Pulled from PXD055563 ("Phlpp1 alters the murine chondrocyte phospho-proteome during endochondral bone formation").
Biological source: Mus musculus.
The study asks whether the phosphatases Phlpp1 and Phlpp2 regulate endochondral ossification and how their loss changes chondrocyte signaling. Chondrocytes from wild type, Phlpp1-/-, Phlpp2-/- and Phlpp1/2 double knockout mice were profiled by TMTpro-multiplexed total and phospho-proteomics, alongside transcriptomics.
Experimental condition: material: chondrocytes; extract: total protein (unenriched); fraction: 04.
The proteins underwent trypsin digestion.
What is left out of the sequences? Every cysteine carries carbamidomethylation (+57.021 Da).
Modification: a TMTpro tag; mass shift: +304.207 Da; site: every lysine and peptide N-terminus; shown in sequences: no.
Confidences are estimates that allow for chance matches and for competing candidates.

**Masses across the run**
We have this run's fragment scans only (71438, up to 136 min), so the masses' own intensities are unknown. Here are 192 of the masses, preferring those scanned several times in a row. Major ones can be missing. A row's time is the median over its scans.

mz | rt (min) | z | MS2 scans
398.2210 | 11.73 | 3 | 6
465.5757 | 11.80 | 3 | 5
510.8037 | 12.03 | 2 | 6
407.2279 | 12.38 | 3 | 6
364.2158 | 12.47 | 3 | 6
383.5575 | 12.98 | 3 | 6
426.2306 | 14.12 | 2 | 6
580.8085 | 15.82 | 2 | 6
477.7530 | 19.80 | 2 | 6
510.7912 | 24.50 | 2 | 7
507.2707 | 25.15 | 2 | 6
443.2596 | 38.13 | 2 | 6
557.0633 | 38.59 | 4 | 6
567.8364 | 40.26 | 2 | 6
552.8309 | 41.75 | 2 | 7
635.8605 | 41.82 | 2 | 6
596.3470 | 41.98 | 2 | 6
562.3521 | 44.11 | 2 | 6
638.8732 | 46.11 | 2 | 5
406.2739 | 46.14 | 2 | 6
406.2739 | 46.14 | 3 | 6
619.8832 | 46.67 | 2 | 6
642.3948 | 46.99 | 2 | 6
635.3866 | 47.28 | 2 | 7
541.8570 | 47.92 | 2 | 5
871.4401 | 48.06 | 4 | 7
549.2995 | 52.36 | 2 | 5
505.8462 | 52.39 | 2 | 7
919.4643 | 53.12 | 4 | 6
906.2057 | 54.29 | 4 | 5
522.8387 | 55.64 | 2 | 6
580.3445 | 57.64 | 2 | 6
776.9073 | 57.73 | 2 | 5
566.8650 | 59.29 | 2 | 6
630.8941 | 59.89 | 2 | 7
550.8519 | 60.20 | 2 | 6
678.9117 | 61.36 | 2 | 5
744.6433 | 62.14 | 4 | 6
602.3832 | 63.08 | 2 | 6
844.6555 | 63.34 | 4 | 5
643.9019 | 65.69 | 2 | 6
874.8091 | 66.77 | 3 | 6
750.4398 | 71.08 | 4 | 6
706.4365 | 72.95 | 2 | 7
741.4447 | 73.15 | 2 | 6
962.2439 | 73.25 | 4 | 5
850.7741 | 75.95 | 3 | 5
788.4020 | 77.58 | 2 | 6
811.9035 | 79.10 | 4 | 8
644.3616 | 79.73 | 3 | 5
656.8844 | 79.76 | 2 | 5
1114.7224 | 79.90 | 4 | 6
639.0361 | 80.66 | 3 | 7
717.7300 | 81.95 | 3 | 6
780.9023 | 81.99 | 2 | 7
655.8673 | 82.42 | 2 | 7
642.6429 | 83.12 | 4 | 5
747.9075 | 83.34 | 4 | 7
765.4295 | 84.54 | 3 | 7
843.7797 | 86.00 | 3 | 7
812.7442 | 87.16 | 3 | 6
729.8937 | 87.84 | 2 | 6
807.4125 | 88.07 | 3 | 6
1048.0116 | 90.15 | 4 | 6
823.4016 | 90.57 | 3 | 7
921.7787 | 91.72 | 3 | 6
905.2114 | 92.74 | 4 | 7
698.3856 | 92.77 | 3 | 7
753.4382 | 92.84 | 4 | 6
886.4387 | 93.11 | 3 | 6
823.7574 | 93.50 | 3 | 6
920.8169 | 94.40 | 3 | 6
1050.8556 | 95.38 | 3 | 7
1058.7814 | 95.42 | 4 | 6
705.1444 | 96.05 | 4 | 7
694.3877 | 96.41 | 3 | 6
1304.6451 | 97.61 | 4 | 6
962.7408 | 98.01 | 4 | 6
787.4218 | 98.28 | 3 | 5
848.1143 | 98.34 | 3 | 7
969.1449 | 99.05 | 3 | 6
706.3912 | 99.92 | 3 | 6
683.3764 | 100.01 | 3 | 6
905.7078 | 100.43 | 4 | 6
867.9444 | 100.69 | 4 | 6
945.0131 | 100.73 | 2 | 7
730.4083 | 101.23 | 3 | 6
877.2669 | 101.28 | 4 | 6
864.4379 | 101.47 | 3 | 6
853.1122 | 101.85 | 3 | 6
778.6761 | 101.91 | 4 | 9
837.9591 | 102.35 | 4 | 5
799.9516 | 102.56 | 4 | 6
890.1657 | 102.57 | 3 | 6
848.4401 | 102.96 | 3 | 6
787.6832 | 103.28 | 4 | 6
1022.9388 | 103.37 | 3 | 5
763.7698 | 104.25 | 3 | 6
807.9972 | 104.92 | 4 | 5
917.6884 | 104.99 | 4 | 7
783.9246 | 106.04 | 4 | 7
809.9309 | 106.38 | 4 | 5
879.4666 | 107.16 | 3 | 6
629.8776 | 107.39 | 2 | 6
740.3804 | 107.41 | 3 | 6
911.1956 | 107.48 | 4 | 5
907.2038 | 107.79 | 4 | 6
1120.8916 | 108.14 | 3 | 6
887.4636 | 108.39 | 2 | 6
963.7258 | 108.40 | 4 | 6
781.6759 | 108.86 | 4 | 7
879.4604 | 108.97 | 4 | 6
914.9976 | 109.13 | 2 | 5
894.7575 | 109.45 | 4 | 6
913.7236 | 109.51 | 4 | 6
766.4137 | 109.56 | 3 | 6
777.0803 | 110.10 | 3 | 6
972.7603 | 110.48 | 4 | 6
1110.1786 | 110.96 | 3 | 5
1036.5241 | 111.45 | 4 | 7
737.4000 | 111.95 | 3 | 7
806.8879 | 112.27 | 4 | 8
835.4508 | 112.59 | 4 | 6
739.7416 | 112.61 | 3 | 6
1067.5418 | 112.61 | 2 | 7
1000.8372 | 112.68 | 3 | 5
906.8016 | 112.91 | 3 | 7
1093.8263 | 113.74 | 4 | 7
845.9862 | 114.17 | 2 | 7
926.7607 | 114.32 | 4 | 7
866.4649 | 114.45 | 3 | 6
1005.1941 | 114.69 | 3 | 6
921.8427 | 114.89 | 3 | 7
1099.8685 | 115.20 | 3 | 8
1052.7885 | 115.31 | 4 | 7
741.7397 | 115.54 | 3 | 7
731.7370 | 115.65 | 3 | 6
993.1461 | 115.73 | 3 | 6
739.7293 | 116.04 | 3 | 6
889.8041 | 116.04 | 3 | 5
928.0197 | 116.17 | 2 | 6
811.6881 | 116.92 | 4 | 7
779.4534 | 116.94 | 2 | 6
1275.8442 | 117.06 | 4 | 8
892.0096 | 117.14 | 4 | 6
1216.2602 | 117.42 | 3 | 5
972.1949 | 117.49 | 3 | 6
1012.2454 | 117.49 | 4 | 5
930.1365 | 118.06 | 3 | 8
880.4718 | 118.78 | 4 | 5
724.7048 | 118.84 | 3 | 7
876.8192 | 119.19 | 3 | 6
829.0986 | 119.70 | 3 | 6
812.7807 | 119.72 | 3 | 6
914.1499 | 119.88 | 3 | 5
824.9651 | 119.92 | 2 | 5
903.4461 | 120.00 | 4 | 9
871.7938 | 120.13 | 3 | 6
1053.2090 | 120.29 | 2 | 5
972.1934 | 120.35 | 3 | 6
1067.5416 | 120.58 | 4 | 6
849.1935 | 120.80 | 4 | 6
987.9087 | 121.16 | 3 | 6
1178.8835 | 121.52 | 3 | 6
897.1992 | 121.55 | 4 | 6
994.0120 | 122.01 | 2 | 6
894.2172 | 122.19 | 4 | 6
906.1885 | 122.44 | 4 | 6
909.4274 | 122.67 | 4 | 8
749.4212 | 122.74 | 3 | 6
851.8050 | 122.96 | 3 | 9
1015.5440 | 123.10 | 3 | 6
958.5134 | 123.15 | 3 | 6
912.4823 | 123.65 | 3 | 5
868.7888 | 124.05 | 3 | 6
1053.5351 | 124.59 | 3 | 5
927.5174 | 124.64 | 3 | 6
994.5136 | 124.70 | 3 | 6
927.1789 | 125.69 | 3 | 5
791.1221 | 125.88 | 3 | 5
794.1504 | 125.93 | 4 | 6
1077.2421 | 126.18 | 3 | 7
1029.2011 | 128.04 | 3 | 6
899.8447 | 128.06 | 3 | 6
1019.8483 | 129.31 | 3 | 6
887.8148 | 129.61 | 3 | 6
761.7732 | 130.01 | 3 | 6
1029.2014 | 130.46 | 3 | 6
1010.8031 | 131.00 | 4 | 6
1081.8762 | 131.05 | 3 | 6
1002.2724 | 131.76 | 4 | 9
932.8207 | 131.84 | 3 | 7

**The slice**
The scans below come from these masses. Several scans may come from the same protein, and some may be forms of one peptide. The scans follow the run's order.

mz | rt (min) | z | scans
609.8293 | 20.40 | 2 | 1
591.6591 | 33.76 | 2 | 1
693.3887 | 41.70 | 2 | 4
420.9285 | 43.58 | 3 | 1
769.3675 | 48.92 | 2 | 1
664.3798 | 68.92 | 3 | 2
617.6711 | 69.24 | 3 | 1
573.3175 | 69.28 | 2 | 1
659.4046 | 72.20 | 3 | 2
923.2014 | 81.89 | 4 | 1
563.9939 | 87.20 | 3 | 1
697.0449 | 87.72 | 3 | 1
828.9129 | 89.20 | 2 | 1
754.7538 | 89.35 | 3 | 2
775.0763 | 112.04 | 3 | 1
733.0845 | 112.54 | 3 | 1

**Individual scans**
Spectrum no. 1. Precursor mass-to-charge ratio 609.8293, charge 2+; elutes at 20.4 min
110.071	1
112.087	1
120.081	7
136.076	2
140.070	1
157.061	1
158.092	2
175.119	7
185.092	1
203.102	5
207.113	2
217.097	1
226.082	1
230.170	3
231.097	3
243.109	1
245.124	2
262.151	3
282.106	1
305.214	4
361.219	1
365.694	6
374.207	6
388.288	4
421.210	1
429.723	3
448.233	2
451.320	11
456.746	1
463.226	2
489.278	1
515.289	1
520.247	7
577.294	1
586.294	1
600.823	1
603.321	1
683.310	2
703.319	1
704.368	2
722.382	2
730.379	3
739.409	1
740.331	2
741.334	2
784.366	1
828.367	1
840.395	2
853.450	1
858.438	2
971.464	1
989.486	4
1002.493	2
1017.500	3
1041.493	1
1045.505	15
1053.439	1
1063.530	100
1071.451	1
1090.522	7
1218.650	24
Fragment ions:
y1+ 175.119
y2+ 262.151
y3+ 361.219
y4+ 489.278
y5+ 603.321
y6+ 704.368
b2+ 515.289
b4+ 730.379
b4++ 365.694
b5+ 858.438
b5++ 429.723
y1-NH3+ 158.092
y2-NH3+ 245.124
y5-NH3+ 586.294
y7-NH3+ 840.395
b5-NH3++ 421.210
prec-H2O++ 600.823
prec+ 1218.650
H immonium 110.071
R-NH3 immonium 112.087
intact tag 305.214
Proposed peptide: GH[Oxidation]TNQVSR 40% or none of these 60%
Source protein: WD repeat-containing protein 1 (Wdr1, O88342), if the peptide is right

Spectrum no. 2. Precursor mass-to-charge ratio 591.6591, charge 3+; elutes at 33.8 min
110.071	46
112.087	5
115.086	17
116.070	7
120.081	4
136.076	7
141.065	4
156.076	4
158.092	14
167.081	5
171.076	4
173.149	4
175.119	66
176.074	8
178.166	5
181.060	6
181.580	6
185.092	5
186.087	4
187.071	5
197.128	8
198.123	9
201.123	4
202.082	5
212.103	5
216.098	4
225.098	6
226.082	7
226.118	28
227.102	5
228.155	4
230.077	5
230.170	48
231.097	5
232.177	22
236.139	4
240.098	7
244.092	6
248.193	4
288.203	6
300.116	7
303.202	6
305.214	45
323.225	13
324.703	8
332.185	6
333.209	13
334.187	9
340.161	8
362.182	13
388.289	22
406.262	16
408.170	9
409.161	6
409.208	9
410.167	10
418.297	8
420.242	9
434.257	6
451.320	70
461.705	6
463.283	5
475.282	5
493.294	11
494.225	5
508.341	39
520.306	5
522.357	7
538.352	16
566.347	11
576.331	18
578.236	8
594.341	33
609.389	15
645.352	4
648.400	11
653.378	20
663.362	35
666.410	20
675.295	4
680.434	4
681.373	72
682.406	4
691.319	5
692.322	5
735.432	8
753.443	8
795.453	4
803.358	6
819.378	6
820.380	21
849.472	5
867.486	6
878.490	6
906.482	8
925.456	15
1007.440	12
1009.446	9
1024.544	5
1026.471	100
Fragment ions:
y1+ 451.320
y2+ 508.341
y3+ 609.389
y4+ 666.410
y5+ 753.443
y6+ 867.486
b1+ 406.262
b2+ 493.294
b3+ 594.341
b4+ 681.373
b6+ 906.482
y4-H2O+ 648.400
y4-H2O++ 324.703
y5-H2O+ 735.432
y6-H2O+ 849.472
b2-H2O+ 475.282
b3-H2O+ 576.331
b4-H2O+ 663.362
a3+ 566.347
a4+ 653.378
a6+ 878.490
int GTG 216.098
int PQN 340.161
intact tag 305.214
Proposed peptide: TSTSPQNSGTGK 99%
Source protein: Germinal-center associated nuclear protein (Mcm3ap, Q9WUU9)

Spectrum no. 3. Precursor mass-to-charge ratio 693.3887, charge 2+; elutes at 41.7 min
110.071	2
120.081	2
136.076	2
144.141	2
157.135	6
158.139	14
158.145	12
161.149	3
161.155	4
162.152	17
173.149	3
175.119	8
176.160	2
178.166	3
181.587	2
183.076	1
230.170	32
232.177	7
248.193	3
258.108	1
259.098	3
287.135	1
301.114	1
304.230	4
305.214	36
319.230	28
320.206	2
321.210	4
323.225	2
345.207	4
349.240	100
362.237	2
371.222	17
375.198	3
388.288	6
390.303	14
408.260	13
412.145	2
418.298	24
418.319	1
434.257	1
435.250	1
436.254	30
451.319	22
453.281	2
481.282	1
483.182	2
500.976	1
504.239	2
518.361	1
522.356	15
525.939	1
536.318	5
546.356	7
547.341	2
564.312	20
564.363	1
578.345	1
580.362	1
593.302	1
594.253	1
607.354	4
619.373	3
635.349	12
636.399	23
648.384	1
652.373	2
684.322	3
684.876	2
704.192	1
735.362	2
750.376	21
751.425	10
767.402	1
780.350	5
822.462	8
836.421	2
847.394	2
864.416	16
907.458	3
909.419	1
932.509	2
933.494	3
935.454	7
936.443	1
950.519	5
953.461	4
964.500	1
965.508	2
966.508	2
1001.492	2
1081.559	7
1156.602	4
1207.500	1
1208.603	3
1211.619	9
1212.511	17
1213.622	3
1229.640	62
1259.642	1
Fragment ions:
y1+ 451.319
y2+ 522.356
y3+ 636.399
y4+ 751.425
y5+ 822.462
y6+ 950.519
b1+ 436.254
b2+ 564.312
b3+ 635.349
b4+ 750.376
b5+ 864.416
b6+ 935.454
y3-NH3+ 619.373
y6-NH3+ 933.494
b5-NH3+ 847.394
a1+ 408.260
a2+ 536.318
a3+ 607.354
a5+ 836.421
a6+ 907.458
prec-NH3++ 684.876
int AN[Deamidated]N 301.114
intact tag 305.214
Proposed peptide: MQAN[Deamidated]NAK 99%
Source protein: Large ribosomal subunit protein eL29 (Rpl29, P47915)

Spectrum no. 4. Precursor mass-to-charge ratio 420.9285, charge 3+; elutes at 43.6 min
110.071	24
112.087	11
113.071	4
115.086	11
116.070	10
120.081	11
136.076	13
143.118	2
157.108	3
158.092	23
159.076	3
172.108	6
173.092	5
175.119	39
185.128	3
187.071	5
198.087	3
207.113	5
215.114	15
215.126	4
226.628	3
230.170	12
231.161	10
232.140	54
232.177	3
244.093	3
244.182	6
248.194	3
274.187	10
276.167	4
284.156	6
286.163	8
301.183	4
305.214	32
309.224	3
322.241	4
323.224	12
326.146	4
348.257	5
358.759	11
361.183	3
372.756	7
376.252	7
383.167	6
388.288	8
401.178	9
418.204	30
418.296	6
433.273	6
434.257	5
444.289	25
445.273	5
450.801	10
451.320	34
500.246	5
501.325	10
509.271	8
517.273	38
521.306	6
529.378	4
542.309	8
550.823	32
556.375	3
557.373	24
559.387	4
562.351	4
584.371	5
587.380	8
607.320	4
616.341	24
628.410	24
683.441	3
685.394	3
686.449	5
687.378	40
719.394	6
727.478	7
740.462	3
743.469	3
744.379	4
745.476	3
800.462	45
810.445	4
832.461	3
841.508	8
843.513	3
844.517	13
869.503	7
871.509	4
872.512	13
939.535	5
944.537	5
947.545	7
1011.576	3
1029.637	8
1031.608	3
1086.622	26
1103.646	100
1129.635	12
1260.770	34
Fragment ions:
y1+ 175.119
y2+ 232.140
y3+ 361.183
y4+ 418.204
y5+ 517.273
y6+ 616.341
y7+ 687.378
y8+ 800.462
b1++ 231.161
b3++ 323.224
b4++ 372.756
b6++ 450.801
b7+ 1029.637
y1-H2O+ 157.108
y1-NH3+ 158.092
y2-NH3+ 215.114
y4-NH3+ 401.178
y5-NH3+ 500.246
b2-NH3+ 557.373
b3-NH3+ 628.410
b4-NH3+ 727.478
prec+ 1260.770
int GEG 244.093
R-NH3 immonium 112.087
intact tag 305.214
Proposed peptide: RIAVVGEGR 99%
Source protein: WD repeat-containing protein 1 (Wdr1, O88342)

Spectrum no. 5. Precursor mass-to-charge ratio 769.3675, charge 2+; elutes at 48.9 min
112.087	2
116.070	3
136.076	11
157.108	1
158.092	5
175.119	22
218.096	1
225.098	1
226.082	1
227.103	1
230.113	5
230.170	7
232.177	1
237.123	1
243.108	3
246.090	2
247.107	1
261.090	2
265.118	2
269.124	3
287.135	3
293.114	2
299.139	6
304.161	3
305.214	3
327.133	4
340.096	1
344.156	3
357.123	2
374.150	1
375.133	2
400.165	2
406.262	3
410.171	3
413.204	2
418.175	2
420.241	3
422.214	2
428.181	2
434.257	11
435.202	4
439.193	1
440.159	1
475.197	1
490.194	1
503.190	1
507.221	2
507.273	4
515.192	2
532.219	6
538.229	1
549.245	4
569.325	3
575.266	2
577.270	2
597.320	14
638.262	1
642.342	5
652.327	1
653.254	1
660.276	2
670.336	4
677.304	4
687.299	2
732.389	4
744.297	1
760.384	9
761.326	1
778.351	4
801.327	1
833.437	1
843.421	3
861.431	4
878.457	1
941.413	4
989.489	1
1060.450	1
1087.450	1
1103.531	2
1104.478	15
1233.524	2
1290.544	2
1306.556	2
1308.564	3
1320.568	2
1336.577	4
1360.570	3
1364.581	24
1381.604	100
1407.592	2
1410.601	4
Fragment ions:
y1+ 175.119
y2+ 304.161
y3+ 435.202
y4+ 549.245
y5+ 677.304
y6+ 778.351
y7+ 941.413
y8+ 1104.478
b1+ 434.257
b2+ 597.320
b3+ 760.384
b4+ 861.431
b5+ 989.489
b6+ 1103.531
y1-H2O+ 157.108
y1-NH3+ 158.092
y2-NH3+ 287.135
y3-NH3+ 418.175
y4-NH3+ 532.219
y5-NH3+ 660.276
y6-NH3+ 761.326
y8-NH3+ 1087.450
b4-H2O+ 843.421
a1+ 406.262
a2+ 569.325
a3+ 732.389
a4+ 833.437
int TQN 344.156
int NME-H2O 357.123
int QNM 374.150
int NME 375.133
int YYT-H2O 410.171
int YYT 428.181
int TQNM 475.197
int QNME 503.190
int YTQN 507.221
R-NH3 immonium 112.087
Y immonium 136.076
intact tag 305.214
Proposed peptide: EYYTQNMER 99%
Source protein: Pre-mRNA-splicing factor RBM22 (Rbm22, Q8BHS3)

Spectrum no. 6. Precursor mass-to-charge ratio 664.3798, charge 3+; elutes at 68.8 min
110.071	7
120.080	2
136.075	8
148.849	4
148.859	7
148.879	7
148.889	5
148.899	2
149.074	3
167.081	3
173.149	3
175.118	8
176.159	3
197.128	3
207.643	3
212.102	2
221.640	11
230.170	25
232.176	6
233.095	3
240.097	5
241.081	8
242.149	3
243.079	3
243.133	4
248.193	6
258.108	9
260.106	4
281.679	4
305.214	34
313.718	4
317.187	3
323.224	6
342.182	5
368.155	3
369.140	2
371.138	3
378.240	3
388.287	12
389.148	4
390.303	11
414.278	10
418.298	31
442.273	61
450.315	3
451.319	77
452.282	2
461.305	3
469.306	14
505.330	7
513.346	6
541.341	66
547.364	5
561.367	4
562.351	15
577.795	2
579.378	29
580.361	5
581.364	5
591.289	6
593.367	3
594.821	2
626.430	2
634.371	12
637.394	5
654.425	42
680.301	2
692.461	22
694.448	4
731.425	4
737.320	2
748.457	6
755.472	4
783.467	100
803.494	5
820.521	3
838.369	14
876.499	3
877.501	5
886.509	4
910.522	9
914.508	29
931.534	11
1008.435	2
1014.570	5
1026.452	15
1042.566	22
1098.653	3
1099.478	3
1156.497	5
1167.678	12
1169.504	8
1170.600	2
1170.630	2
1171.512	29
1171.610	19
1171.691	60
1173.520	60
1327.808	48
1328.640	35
Fragment ions:
y1+ 451.319
y2+ 579.378
y3+ 692.461
y4+ 820.521
b1+ 442.273
b1++ 221.640
b2+ 541.341
b3+ 654.425
b4+ 783.467
b5+ 914.508
b6+ 1042.566
b7+ 1171.610
y2-H2O+ 561.367
y2-NH3+ 562.351
y2-NH3++ 281.679
y4-NH3+ 803.494
b7-NH3++ 577.795
a1+ 414.278
a2+ 513.346
a3+ 626.430
a4+ 755.472
a5+ 886.509
a6+ 1014.570
int QE-H2O 240.097
int QL 242.149
int LE 243.133
int QE 258.108
int MQ 260.106
int EMQ-H2O 371.138
int EMQ 389.148
H immonium 110.071
intact tag 305.214
Proposed peptide: HVLEMQEQLQK 99%
Source protein: V-type proton ATPase 116 kDa subunit a 2 (Atp6v0a2, P15920)

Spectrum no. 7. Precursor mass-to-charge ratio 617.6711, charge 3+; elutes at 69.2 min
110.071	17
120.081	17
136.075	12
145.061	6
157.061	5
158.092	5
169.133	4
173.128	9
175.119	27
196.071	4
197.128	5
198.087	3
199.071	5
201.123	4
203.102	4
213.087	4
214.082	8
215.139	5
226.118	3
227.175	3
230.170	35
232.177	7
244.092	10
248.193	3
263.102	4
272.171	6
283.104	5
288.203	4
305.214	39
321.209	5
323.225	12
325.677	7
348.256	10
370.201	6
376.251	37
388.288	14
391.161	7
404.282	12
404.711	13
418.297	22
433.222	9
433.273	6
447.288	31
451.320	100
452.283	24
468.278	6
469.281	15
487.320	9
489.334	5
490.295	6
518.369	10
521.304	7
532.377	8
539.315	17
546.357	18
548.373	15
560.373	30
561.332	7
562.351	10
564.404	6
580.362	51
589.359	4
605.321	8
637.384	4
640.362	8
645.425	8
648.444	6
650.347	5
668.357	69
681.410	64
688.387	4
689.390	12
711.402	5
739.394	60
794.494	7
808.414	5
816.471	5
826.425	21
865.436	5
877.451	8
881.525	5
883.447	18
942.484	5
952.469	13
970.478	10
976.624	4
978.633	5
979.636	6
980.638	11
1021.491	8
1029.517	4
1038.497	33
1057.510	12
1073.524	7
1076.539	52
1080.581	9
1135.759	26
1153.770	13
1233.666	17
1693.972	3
Fragment ions:
y1+ 451.320
y2+ 580.362
y3+ 681.410
y4+ 794.494
y5+ 881.525
b1+ 452.283
b2+ 539.315
b3+ 668.357
b4+ 739.394
b5+ 826.425
b6+ 883.447
b7+ 970.478
b8+ 1057.510
y2-H2O+ 562.351
b2-H2O+ 521.304
b3-H2O+ 650.347
b5-H2O+ 808.414
b6-H2O+ 865.436
b7-H2O+ 952.469
a3+ 640.362
a4+ 711.402
a7+ 942.484
a8+ 1029.517
F immonium 120.081
intact tag 305.214
Proposed peptide: FSEASGSSLTEK 99%
Source protein: Germinal-center associated nuclear protein (Mcm3ap, Q9WUU9)

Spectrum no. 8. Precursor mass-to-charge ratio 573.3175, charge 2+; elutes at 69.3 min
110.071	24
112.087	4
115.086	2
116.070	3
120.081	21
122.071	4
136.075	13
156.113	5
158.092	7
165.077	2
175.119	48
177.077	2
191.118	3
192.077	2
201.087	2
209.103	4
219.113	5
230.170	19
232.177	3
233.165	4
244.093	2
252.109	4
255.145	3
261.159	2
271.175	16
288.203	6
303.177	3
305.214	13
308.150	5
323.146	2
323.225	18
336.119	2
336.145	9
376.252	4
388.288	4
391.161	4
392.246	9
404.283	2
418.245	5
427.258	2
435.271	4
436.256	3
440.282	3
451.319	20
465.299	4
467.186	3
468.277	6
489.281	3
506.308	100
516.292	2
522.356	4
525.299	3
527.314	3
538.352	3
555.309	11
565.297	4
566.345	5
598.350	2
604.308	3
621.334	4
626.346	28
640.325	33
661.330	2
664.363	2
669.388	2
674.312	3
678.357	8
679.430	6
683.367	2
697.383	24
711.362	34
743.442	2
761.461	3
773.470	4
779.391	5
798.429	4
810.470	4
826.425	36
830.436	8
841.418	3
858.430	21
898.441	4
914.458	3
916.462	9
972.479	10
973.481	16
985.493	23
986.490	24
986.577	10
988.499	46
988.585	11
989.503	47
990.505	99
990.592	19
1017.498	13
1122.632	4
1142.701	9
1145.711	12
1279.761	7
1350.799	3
Fragment ions:
y1+ 175.119
y2+ 288.203
y3+ 435.271
y4+ 506.308
y5+ 621.334
y6+ 678.357
b1+ 468.277
b2+ 525.299
b3+ 640.325
b4+ 711.362
b5+ 858.430
y1-NH3+ 158.092
y2-NH3+ 271.175
y3-NH3+ 418.245
y4-NH3+ 489.281
y5-NH3+ 604.308
y6-NH3+ 661.330
a1+ 440.282
a4+ 683.367
a5+ 830.436
int GDA 244.093
int GDAF 391.161
R-NH3 immonium 112.087
F immonium 120.081
Y immonium 136.075
intact tag 305.214
Proposed peptide: YGDAFIR 99%
Source protein: U6 snRNA-associated Sm-like protein LSm6 (Lsm6, P62313)

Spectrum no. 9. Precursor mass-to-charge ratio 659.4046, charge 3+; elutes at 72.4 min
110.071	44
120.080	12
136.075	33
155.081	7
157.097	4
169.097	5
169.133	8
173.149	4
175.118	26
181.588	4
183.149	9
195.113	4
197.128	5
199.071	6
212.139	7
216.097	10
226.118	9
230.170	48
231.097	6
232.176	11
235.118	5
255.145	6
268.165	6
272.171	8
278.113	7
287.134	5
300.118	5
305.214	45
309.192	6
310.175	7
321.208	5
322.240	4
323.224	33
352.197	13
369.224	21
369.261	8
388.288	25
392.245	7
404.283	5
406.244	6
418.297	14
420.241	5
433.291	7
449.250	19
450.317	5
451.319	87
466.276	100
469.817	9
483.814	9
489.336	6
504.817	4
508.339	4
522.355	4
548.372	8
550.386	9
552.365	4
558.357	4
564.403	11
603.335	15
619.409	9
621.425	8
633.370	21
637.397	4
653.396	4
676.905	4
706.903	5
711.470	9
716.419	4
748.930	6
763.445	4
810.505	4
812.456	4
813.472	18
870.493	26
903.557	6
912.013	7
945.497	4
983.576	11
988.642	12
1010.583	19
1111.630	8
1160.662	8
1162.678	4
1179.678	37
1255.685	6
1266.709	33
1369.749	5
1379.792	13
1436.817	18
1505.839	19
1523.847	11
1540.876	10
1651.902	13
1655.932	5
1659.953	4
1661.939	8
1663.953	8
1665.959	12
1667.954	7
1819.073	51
Fragment ions:
y1+ 451.319
y2+ 564.403
y3+ 711.470
y6+ 1010.583
y7+ 1111.630
b1++ 369.261
b2++ 433.291
b3++ 483.814
b6++ 633.370
b7++ 706.903
b8++ 763.445
prec-H2O+++ 653.396
F immonium 120.080
intact tag 305.214
Proposed peptide: KQTPSDFLK 99%
Source protein: U6 snRNA-associated Sm-like protein LSm6 (Lsm6, P62313)

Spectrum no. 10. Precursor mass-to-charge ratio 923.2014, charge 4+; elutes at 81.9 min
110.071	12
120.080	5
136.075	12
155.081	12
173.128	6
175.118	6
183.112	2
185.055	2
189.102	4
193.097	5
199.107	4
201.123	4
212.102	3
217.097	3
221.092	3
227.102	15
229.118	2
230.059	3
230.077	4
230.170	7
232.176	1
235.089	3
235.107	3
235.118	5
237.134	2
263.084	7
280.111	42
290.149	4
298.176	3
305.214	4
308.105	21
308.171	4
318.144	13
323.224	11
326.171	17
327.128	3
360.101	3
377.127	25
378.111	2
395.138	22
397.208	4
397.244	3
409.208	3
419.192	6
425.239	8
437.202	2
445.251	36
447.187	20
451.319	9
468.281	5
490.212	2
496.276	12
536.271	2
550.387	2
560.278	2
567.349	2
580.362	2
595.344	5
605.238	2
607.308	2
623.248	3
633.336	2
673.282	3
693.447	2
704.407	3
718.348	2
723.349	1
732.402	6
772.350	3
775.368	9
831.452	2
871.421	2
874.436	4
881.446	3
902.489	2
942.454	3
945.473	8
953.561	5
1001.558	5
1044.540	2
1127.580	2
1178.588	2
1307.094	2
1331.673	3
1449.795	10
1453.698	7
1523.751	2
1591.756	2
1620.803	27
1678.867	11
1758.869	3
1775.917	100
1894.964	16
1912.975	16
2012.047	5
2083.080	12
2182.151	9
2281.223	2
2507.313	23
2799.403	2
Fragment ions:
y1+ 175.118
y4+ 445.251
y5+ 560.278
y7+ 718.348
y8+ 775.368
y9+ 874.436
y10+ 945.473
y11+ 1044.540
y12-H2O+ 1127.580
y16-H2O+ 1453.698
y17-NH3+ 1591.756
H immonium 110.071
F immonium 120.080
Y immonium 136.075
intact tag 305.214
Proposed peptide: CFSIDNPGYEPEVVAVHPGGDTVAVGGTDGNVR 90%
Source protein: WD repeat-containing protein 1 (Wdr1, O88342)

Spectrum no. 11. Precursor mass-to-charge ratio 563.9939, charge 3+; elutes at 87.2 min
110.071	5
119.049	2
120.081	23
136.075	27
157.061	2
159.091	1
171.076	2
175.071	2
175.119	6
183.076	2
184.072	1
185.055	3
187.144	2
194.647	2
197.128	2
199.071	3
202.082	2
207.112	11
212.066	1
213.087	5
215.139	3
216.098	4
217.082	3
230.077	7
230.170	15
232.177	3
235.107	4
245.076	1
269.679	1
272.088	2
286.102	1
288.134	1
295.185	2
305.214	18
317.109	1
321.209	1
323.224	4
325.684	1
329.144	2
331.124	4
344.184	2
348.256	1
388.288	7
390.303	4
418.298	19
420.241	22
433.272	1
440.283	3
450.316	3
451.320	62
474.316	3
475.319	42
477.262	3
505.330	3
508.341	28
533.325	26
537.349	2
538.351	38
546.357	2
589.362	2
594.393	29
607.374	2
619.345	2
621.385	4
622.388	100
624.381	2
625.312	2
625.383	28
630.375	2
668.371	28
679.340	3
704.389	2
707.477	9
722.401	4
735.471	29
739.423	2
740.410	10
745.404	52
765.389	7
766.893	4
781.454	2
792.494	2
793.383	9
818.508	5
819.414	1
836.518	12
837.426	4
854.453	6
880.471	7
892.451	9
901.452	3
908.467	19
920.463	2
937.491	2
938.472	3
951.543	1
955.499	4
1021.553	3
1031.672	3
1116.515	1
Fragment ions:
y1+ 451.320
y2+ 538.351
y2++ 269.679
y3+ 625.383
y4+ 739.423
y5+ 854.453
y6+ 955.499
b1+ 418.298
b2+ 475.319
b3+ 622.388
b4+ 735.471
b5+ 836.518
b6+ 951.543
y3-H2O+ 607.374
y4-NH3+ 722.401
y5-NH3+ 837.426
y6-H2O+ 937.491
y6-NH3+ 938.472
b5-H2O+ 818.508
a1+ 390.303
a3+ 594.393
a4+ 707.477
int SS-H2O 157.061
int SS 175.071
int NS-H2O 184.072
int IT-CO 187.144
int IT-H2O 197.128
int TN[Deamidated]-H2O 199.071
int NS 202.082
int IT 215.139
int TN[Deamidated] 217.082
int N[Deamidated]N 230.077
int N[Deamidated]NS 317.109
int TN[Deamidated]N 331.124
F immonium 120.081
intact tag 305.214
Proposed peptide: LGFITN[Deamidated]NSSK 50% or LGFITNN[Deamidated]SSK 50%
Source protein: Glycerol-3-phosphate phosphatase (Pgp, Q8CHP8)

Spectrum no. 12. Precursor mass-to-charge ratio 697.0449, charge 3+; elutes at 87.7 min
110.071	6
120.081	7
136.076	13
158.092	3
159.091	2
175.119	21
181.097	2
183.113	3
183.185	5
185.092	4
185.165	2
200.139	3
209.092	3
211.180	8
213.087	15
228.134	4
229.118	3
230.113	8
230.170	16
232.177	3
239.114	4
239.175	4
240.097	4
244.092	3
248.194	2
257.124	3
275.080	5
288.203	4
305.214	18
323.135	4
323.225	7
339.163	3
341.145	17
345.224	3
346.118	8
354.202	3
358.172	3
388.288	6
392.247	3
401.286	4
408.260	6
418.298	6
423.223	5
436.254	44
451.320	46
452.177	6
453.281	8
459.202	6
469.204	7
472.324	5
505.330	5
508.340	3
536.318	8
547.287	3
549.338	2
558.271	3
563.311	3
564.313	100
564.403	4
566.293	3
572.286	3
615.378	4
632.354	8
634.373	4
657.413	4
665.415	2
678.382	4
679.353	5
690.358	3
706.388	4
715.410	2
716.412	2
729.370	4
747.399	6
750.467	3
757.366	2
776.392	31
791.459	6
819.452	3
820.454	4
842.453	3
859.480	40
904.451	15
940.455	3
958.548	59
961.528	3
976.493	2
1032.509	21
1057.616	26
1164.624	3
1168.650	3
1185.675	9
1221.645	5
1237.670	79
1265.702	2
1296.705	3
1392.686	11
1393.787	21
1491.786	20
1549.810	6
Fragment ions:
y1+ 175.119
y2+ 288.203
y3+ 401.286
y4+ 472.324
y5+ 632.354
y7+ 859.480
y8+ 958.548
y9+ 1057.616
y10+ 1185.675
b1+ 436.254
b2+ 564.313
b4+ 776.392
b5+ 904.451
b6+ 1032.509
y1-NH3+ 158.092
y6-NH3+ 729.370
y7-NH3+ 842.453
y10-NH3+ 1168.650
y11-NH3+ 1296.705
b2-NH3+ 547.287
a1+ 408.260
a2+ 536.318
int PD-CO 185.092
int QV-CO 200.139
int PD 213.087
int QV 228.134
int DQ 244.092
int QQ 257.124
int NC 275.080
int QPD 341.145
int NCA 346.118
int INCA 459.202
int QPDQ 469.204
intact tag 305.214
Proposed peptide: MQPDQQVVINCAIIR 99%
Source protein: Vasodilator-stimulated phosphoprotein (Vasp, P70460)

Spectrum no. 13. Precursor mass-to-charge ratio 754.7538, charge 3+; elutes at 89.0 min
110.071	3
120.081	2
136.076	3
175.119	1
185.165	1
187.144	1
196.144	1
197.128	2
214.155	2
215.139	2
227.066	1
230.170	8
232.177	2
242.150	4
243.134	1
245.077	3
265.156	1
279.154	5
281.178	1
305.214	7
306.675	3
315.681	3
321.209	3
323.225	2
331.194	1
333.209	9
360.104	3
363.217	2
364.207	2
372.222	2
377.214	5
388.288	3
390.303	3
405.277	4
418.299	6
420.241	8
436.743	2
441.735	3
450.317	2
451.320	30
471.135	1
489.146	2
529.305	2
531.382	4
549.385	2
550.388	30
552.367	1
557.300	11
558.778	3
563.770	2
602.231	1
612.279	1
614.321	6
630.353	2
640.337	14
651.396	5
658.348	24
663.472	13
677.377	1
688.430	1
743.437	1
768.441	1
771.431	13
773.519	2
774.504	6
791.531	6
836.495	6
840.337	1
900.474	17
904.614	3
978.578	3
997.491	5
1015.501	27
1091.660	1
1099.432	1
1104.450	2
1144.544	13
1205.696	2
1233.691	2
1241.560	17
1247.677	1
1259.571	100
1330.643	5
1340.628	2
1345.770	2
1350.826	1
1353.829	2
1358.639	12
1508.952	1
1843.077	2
Fragment ions:
y1+ 451.320
y2+ 550.388
y3+ 663.472
y4+ 791.531
y5+ 904.614
b1+ 420.241
b2+ 557.300
b2++ 279.154
b3+ 658.348
b4+ 771.431
b5+ 900.474
b6+ 1015.501
b7+ 1144.544
b8+ 1259.571
b9+ 1358.639
y4-H2O+ 773.519
y4-NH3+ 774.504
b3-H2O+ 640.337
b4-H2O++ 377.214
b5-H2O++ 441.735
b6-H2O+ 997.491
b7-H2O++ 563.770
b8-H2O+ 1241.560
b9-H2O+ 1340.628
a2+ 529.305
a3+ 630.353
a4+ 743.437
a9+ 1330.643
int TL-CO 187.144
int TL-H2O 197.128
int IQ-CO 214.155
int TL 215.139
int ED-H2O 227.066
int IQ 242.150
int LE 243.134
int ED 245.077
int DED 360.104
int EDED 489.146
H immonium 110.071
intact tag 305.214
Proposed peptide: DHTLEDEDVIQIVK 99%
Source protein: Developmentally-regulated GTP-binding protein 1 (Drg1, P32233)

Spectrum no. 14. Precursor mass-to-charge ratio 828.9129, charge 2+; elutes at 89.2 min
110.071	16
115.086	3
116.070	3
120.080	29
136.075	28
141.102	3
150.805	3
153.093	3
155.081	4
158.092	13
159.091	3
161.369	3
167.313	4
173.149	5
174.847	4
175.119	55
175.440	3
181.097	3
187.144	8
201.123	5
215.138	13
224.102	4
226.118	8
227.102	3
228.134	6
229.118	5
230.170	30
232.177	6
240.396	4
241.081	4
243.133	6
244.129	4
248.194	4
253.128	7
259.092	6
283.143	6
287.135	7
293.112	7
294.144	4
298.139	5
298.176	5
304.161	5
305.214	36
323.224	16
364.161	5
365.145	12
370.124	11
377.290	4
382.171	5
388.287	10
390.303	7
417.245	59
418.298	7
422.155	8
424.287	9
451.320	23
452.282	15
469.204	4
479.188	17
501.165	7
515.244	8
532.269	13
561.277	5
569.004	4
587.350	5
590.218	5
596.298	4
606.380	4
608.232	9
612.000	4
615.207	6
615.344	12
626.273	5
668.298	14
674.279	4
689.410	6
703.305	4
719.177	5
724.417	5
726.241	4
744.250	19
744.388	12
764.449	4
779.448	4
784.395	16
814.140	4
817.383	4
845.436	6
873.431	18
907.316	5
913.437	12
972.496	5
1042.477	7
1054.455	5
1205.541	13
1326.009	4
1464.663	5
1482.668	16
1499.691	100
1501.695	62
Fragment ions:
y1+ 175.119
y2+ 304.161
y3+ 417.245
y4+ 532.269
y6+ 784.395
y7+ 913.437
y8+ 1042.477
y9+ 1205.541
b1+ 452.282
b2+ 615.344
b3+ 744.388
b4+ 873.431
b5+ 972.496
y1-NH3+ 158.092
y2-NH3+ 287.135
y4-NH3+ 515.244
y5-NH3+ 668.298
a1+ 424.287
a2+ 587.350
a4+ 845.436
int EVH[Oxidation]-H2O 364.161
int EVH[Oxidation] 382.171
int YEE 422.155
H immonium 110.071
F immonium 120.080
Y immonium 136.075
intact tag 305.214
Proposed peptide: FYEEVH[Oxidation]DLER 90%
Source protein: Nucleosome assembly protein 1-like 1 (Nap1l1, P28656) (or a close relative)

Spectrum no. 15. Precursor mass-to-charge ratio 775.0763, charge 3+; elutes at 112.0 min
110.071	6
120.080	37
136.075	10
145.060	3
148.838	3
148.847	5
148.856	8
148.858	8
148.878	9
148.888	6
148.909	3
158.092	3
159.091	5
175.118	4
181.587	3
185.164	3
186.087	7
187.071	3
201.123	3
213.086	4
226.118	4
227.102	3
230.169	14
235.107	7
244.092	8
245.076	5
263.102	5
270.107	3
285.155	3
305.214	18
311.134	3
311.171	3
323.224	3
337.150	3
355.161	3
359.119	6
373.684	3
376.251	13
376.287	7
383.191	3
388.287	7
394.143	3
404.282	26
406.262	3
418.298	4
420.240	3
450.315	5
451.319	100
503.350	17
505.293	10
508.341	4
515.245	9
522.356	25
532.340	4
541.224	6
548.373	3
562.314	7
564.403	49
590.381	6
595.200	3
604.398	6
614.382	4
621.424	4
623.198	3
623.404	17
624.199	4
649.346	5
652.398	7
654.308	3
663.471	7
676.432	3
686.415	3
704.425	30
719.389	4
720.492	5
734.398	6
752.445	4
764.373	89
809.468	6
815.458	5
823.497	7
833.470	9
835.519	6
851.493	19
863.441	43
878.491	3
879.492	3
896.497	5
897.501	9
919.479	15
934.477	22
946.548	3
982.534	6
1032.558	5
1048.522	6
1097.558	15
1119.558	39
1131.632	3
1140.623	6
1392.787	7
Fragment ions:
y1+ 451.319
y2+ 564.403
y3+ 663.471
y4+ 720.492
y5+ 835.519
b1+ 404.282
b2+ 503.350
b3+ 590.381
b4+ 704.425
b5+ 851.493
b6+ 982.534
b7+ 1097.558
y6-H2O+ 946.548
b4-H2O+ 686.415
a1+ 376.287
a4+ 676.432
a5+ 823.497
int FMD 394.143
F immonium 120.080
intact tag 305.214
Proposed peptide: VVSNFMDFDEN[Deamidated]GVLK 99%
Source protein: Cytosolic 5'-nucleotidase 3A (Nt5c3a, Q9D020)

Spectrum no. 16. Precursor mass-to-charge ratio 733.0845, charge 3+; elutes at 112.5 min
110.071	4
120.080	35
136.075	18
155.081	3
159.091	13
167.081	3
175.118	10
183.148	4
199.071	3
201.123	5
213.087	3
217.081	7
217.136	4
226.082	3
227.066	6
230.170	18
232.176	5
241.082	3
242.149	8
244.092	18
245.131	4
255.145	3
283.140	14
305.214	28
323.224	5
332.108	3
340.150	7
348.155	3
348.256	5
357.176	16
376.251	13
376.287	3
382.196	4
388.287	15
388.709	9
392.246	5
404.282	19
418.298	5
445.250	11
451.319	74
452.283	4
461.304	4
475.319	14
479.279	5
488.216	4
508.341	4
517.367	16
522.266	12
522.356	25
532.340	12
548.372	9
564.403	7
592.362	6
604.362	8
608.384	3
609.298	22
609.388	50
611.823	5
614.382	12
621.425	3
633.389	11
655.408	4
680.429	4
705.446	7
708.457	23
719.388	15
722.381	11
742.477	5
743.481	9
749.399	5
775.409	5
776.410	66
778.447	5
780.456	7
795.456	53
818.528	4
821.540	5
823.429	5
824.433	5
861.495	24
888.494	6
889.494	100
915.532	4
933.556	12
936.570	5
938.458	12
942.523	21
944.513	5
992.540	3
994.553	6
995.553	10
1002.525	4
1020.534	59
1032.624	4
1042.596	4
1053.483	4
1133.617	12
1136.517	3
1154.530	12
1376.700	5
Fragment ions:
y1+ 451.319
y2+ 522.356
y3+ 609.388
y4+ 708.457
y5+ 821.540
y6+ 936.570
b1+ 376.251
b2+ 475.319
b3+ 604.362
b4+ 719.388
b5+ 776.410
b6+ 889.494
b7+ 1020.534
b8+ 1133.617
b10+ 1376.700
y3-NH3+ 592.362
b7-H2O+ 1002.525
a1+ 348.256
a6+ 861.495
a7+ 992.540
int LM-CO 217.136
int LQ 242.149
int QD 244.092
int LM 245.131
int LQD 357.176
int MLQD 488.216
intact tag 305.214
Proposed peptide: AVEDGLMLQDLVSAK 99%
Source protein: Germinal-center associated nuclear protein (Mcm3ap, Q9WUU9)
Apparently also in the isolation window: VLYDFVTDDTISPYSR [z=3] - y1+ 175.118, b2+ 517.367, y4+ 522.266, y5+ 609.298, b3+ 680.429, y6+ 722.381, b4+ 795.456, y7+ 823.429, y8+ 938.458, b5+ 942.523, y9+ 1053.483, y10+ 1154.530

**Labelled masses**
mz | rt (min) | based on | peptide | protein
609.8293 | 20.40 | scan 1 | GH[Oxidation]TNQVSR (only a guess) | Wdr1, if the peptide is right
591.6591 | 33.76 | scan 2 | TSTSPQNSGTGK | Mcm3ap
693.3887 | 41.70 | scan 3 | MQAN[Deamidated]NAK | Rpl29
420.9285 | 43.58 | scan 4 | RIAVVGEGR | Wdr1
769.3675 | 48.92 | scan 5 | EYYTQNMER | Rbm22
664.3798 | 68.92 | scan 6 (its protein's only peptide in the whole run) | HVLEMQEQLQK | Atp6v0a2 (rests on one peptide)
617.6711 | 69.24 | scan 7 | FSEASGSSLTEK | Mcm3ap
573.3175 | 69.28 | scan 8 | YGDAFIR | Lsm6
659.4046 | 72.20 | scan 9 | KQTPSDFLK | Lsm6
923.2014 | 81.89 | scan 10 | CFSIDNPGYEPEVVAVHPGGDTVAVGGTDGNVR | Wdr1
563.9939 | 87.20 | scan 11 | LGFITN[Deamidated]NSSK (site uncertain) | Pgp
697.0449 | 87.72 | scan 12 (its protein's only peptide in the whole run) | MQPDQQVVINCAIIR | Vasp (rests on one peptide)
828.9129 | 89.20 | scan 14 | FYEEVH[Oxidation]DLER | Nap1l1 (or a close relative)
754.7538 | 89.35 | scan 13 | DHTLEDEDVIQIVK | Drg1
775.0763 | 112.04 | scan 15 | VVSNFMDFDEN[Deamidated]GVLK | Nt5c3a
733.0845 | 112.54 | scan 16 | AVEDGLMLQDLVSAK | Mcm3ap

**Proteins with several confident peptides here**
- Scans 2, 7 and 16: 3 peptides of Germinal-center associated nuclear protein (Mcm3ap, Q9WUU9). These scans cover residues 1505-1519, 1914-1925 and 1929-1940 of its 1971 residues.
- Scans 4 and 10: 2 peptides of WD repeat-containing protein 1 (Wdr1, O88342). These scans cover residues 116-124 and 438-470 of its 606 residues. Scan 1 may belong here too.
- Scans 8 and 9: 2 peptides of U6 snRNA-associated Sm-like protein LSm6 (Lsm6, P62313). These scans cover residues 5-13 and 60-66 of its 80 residues.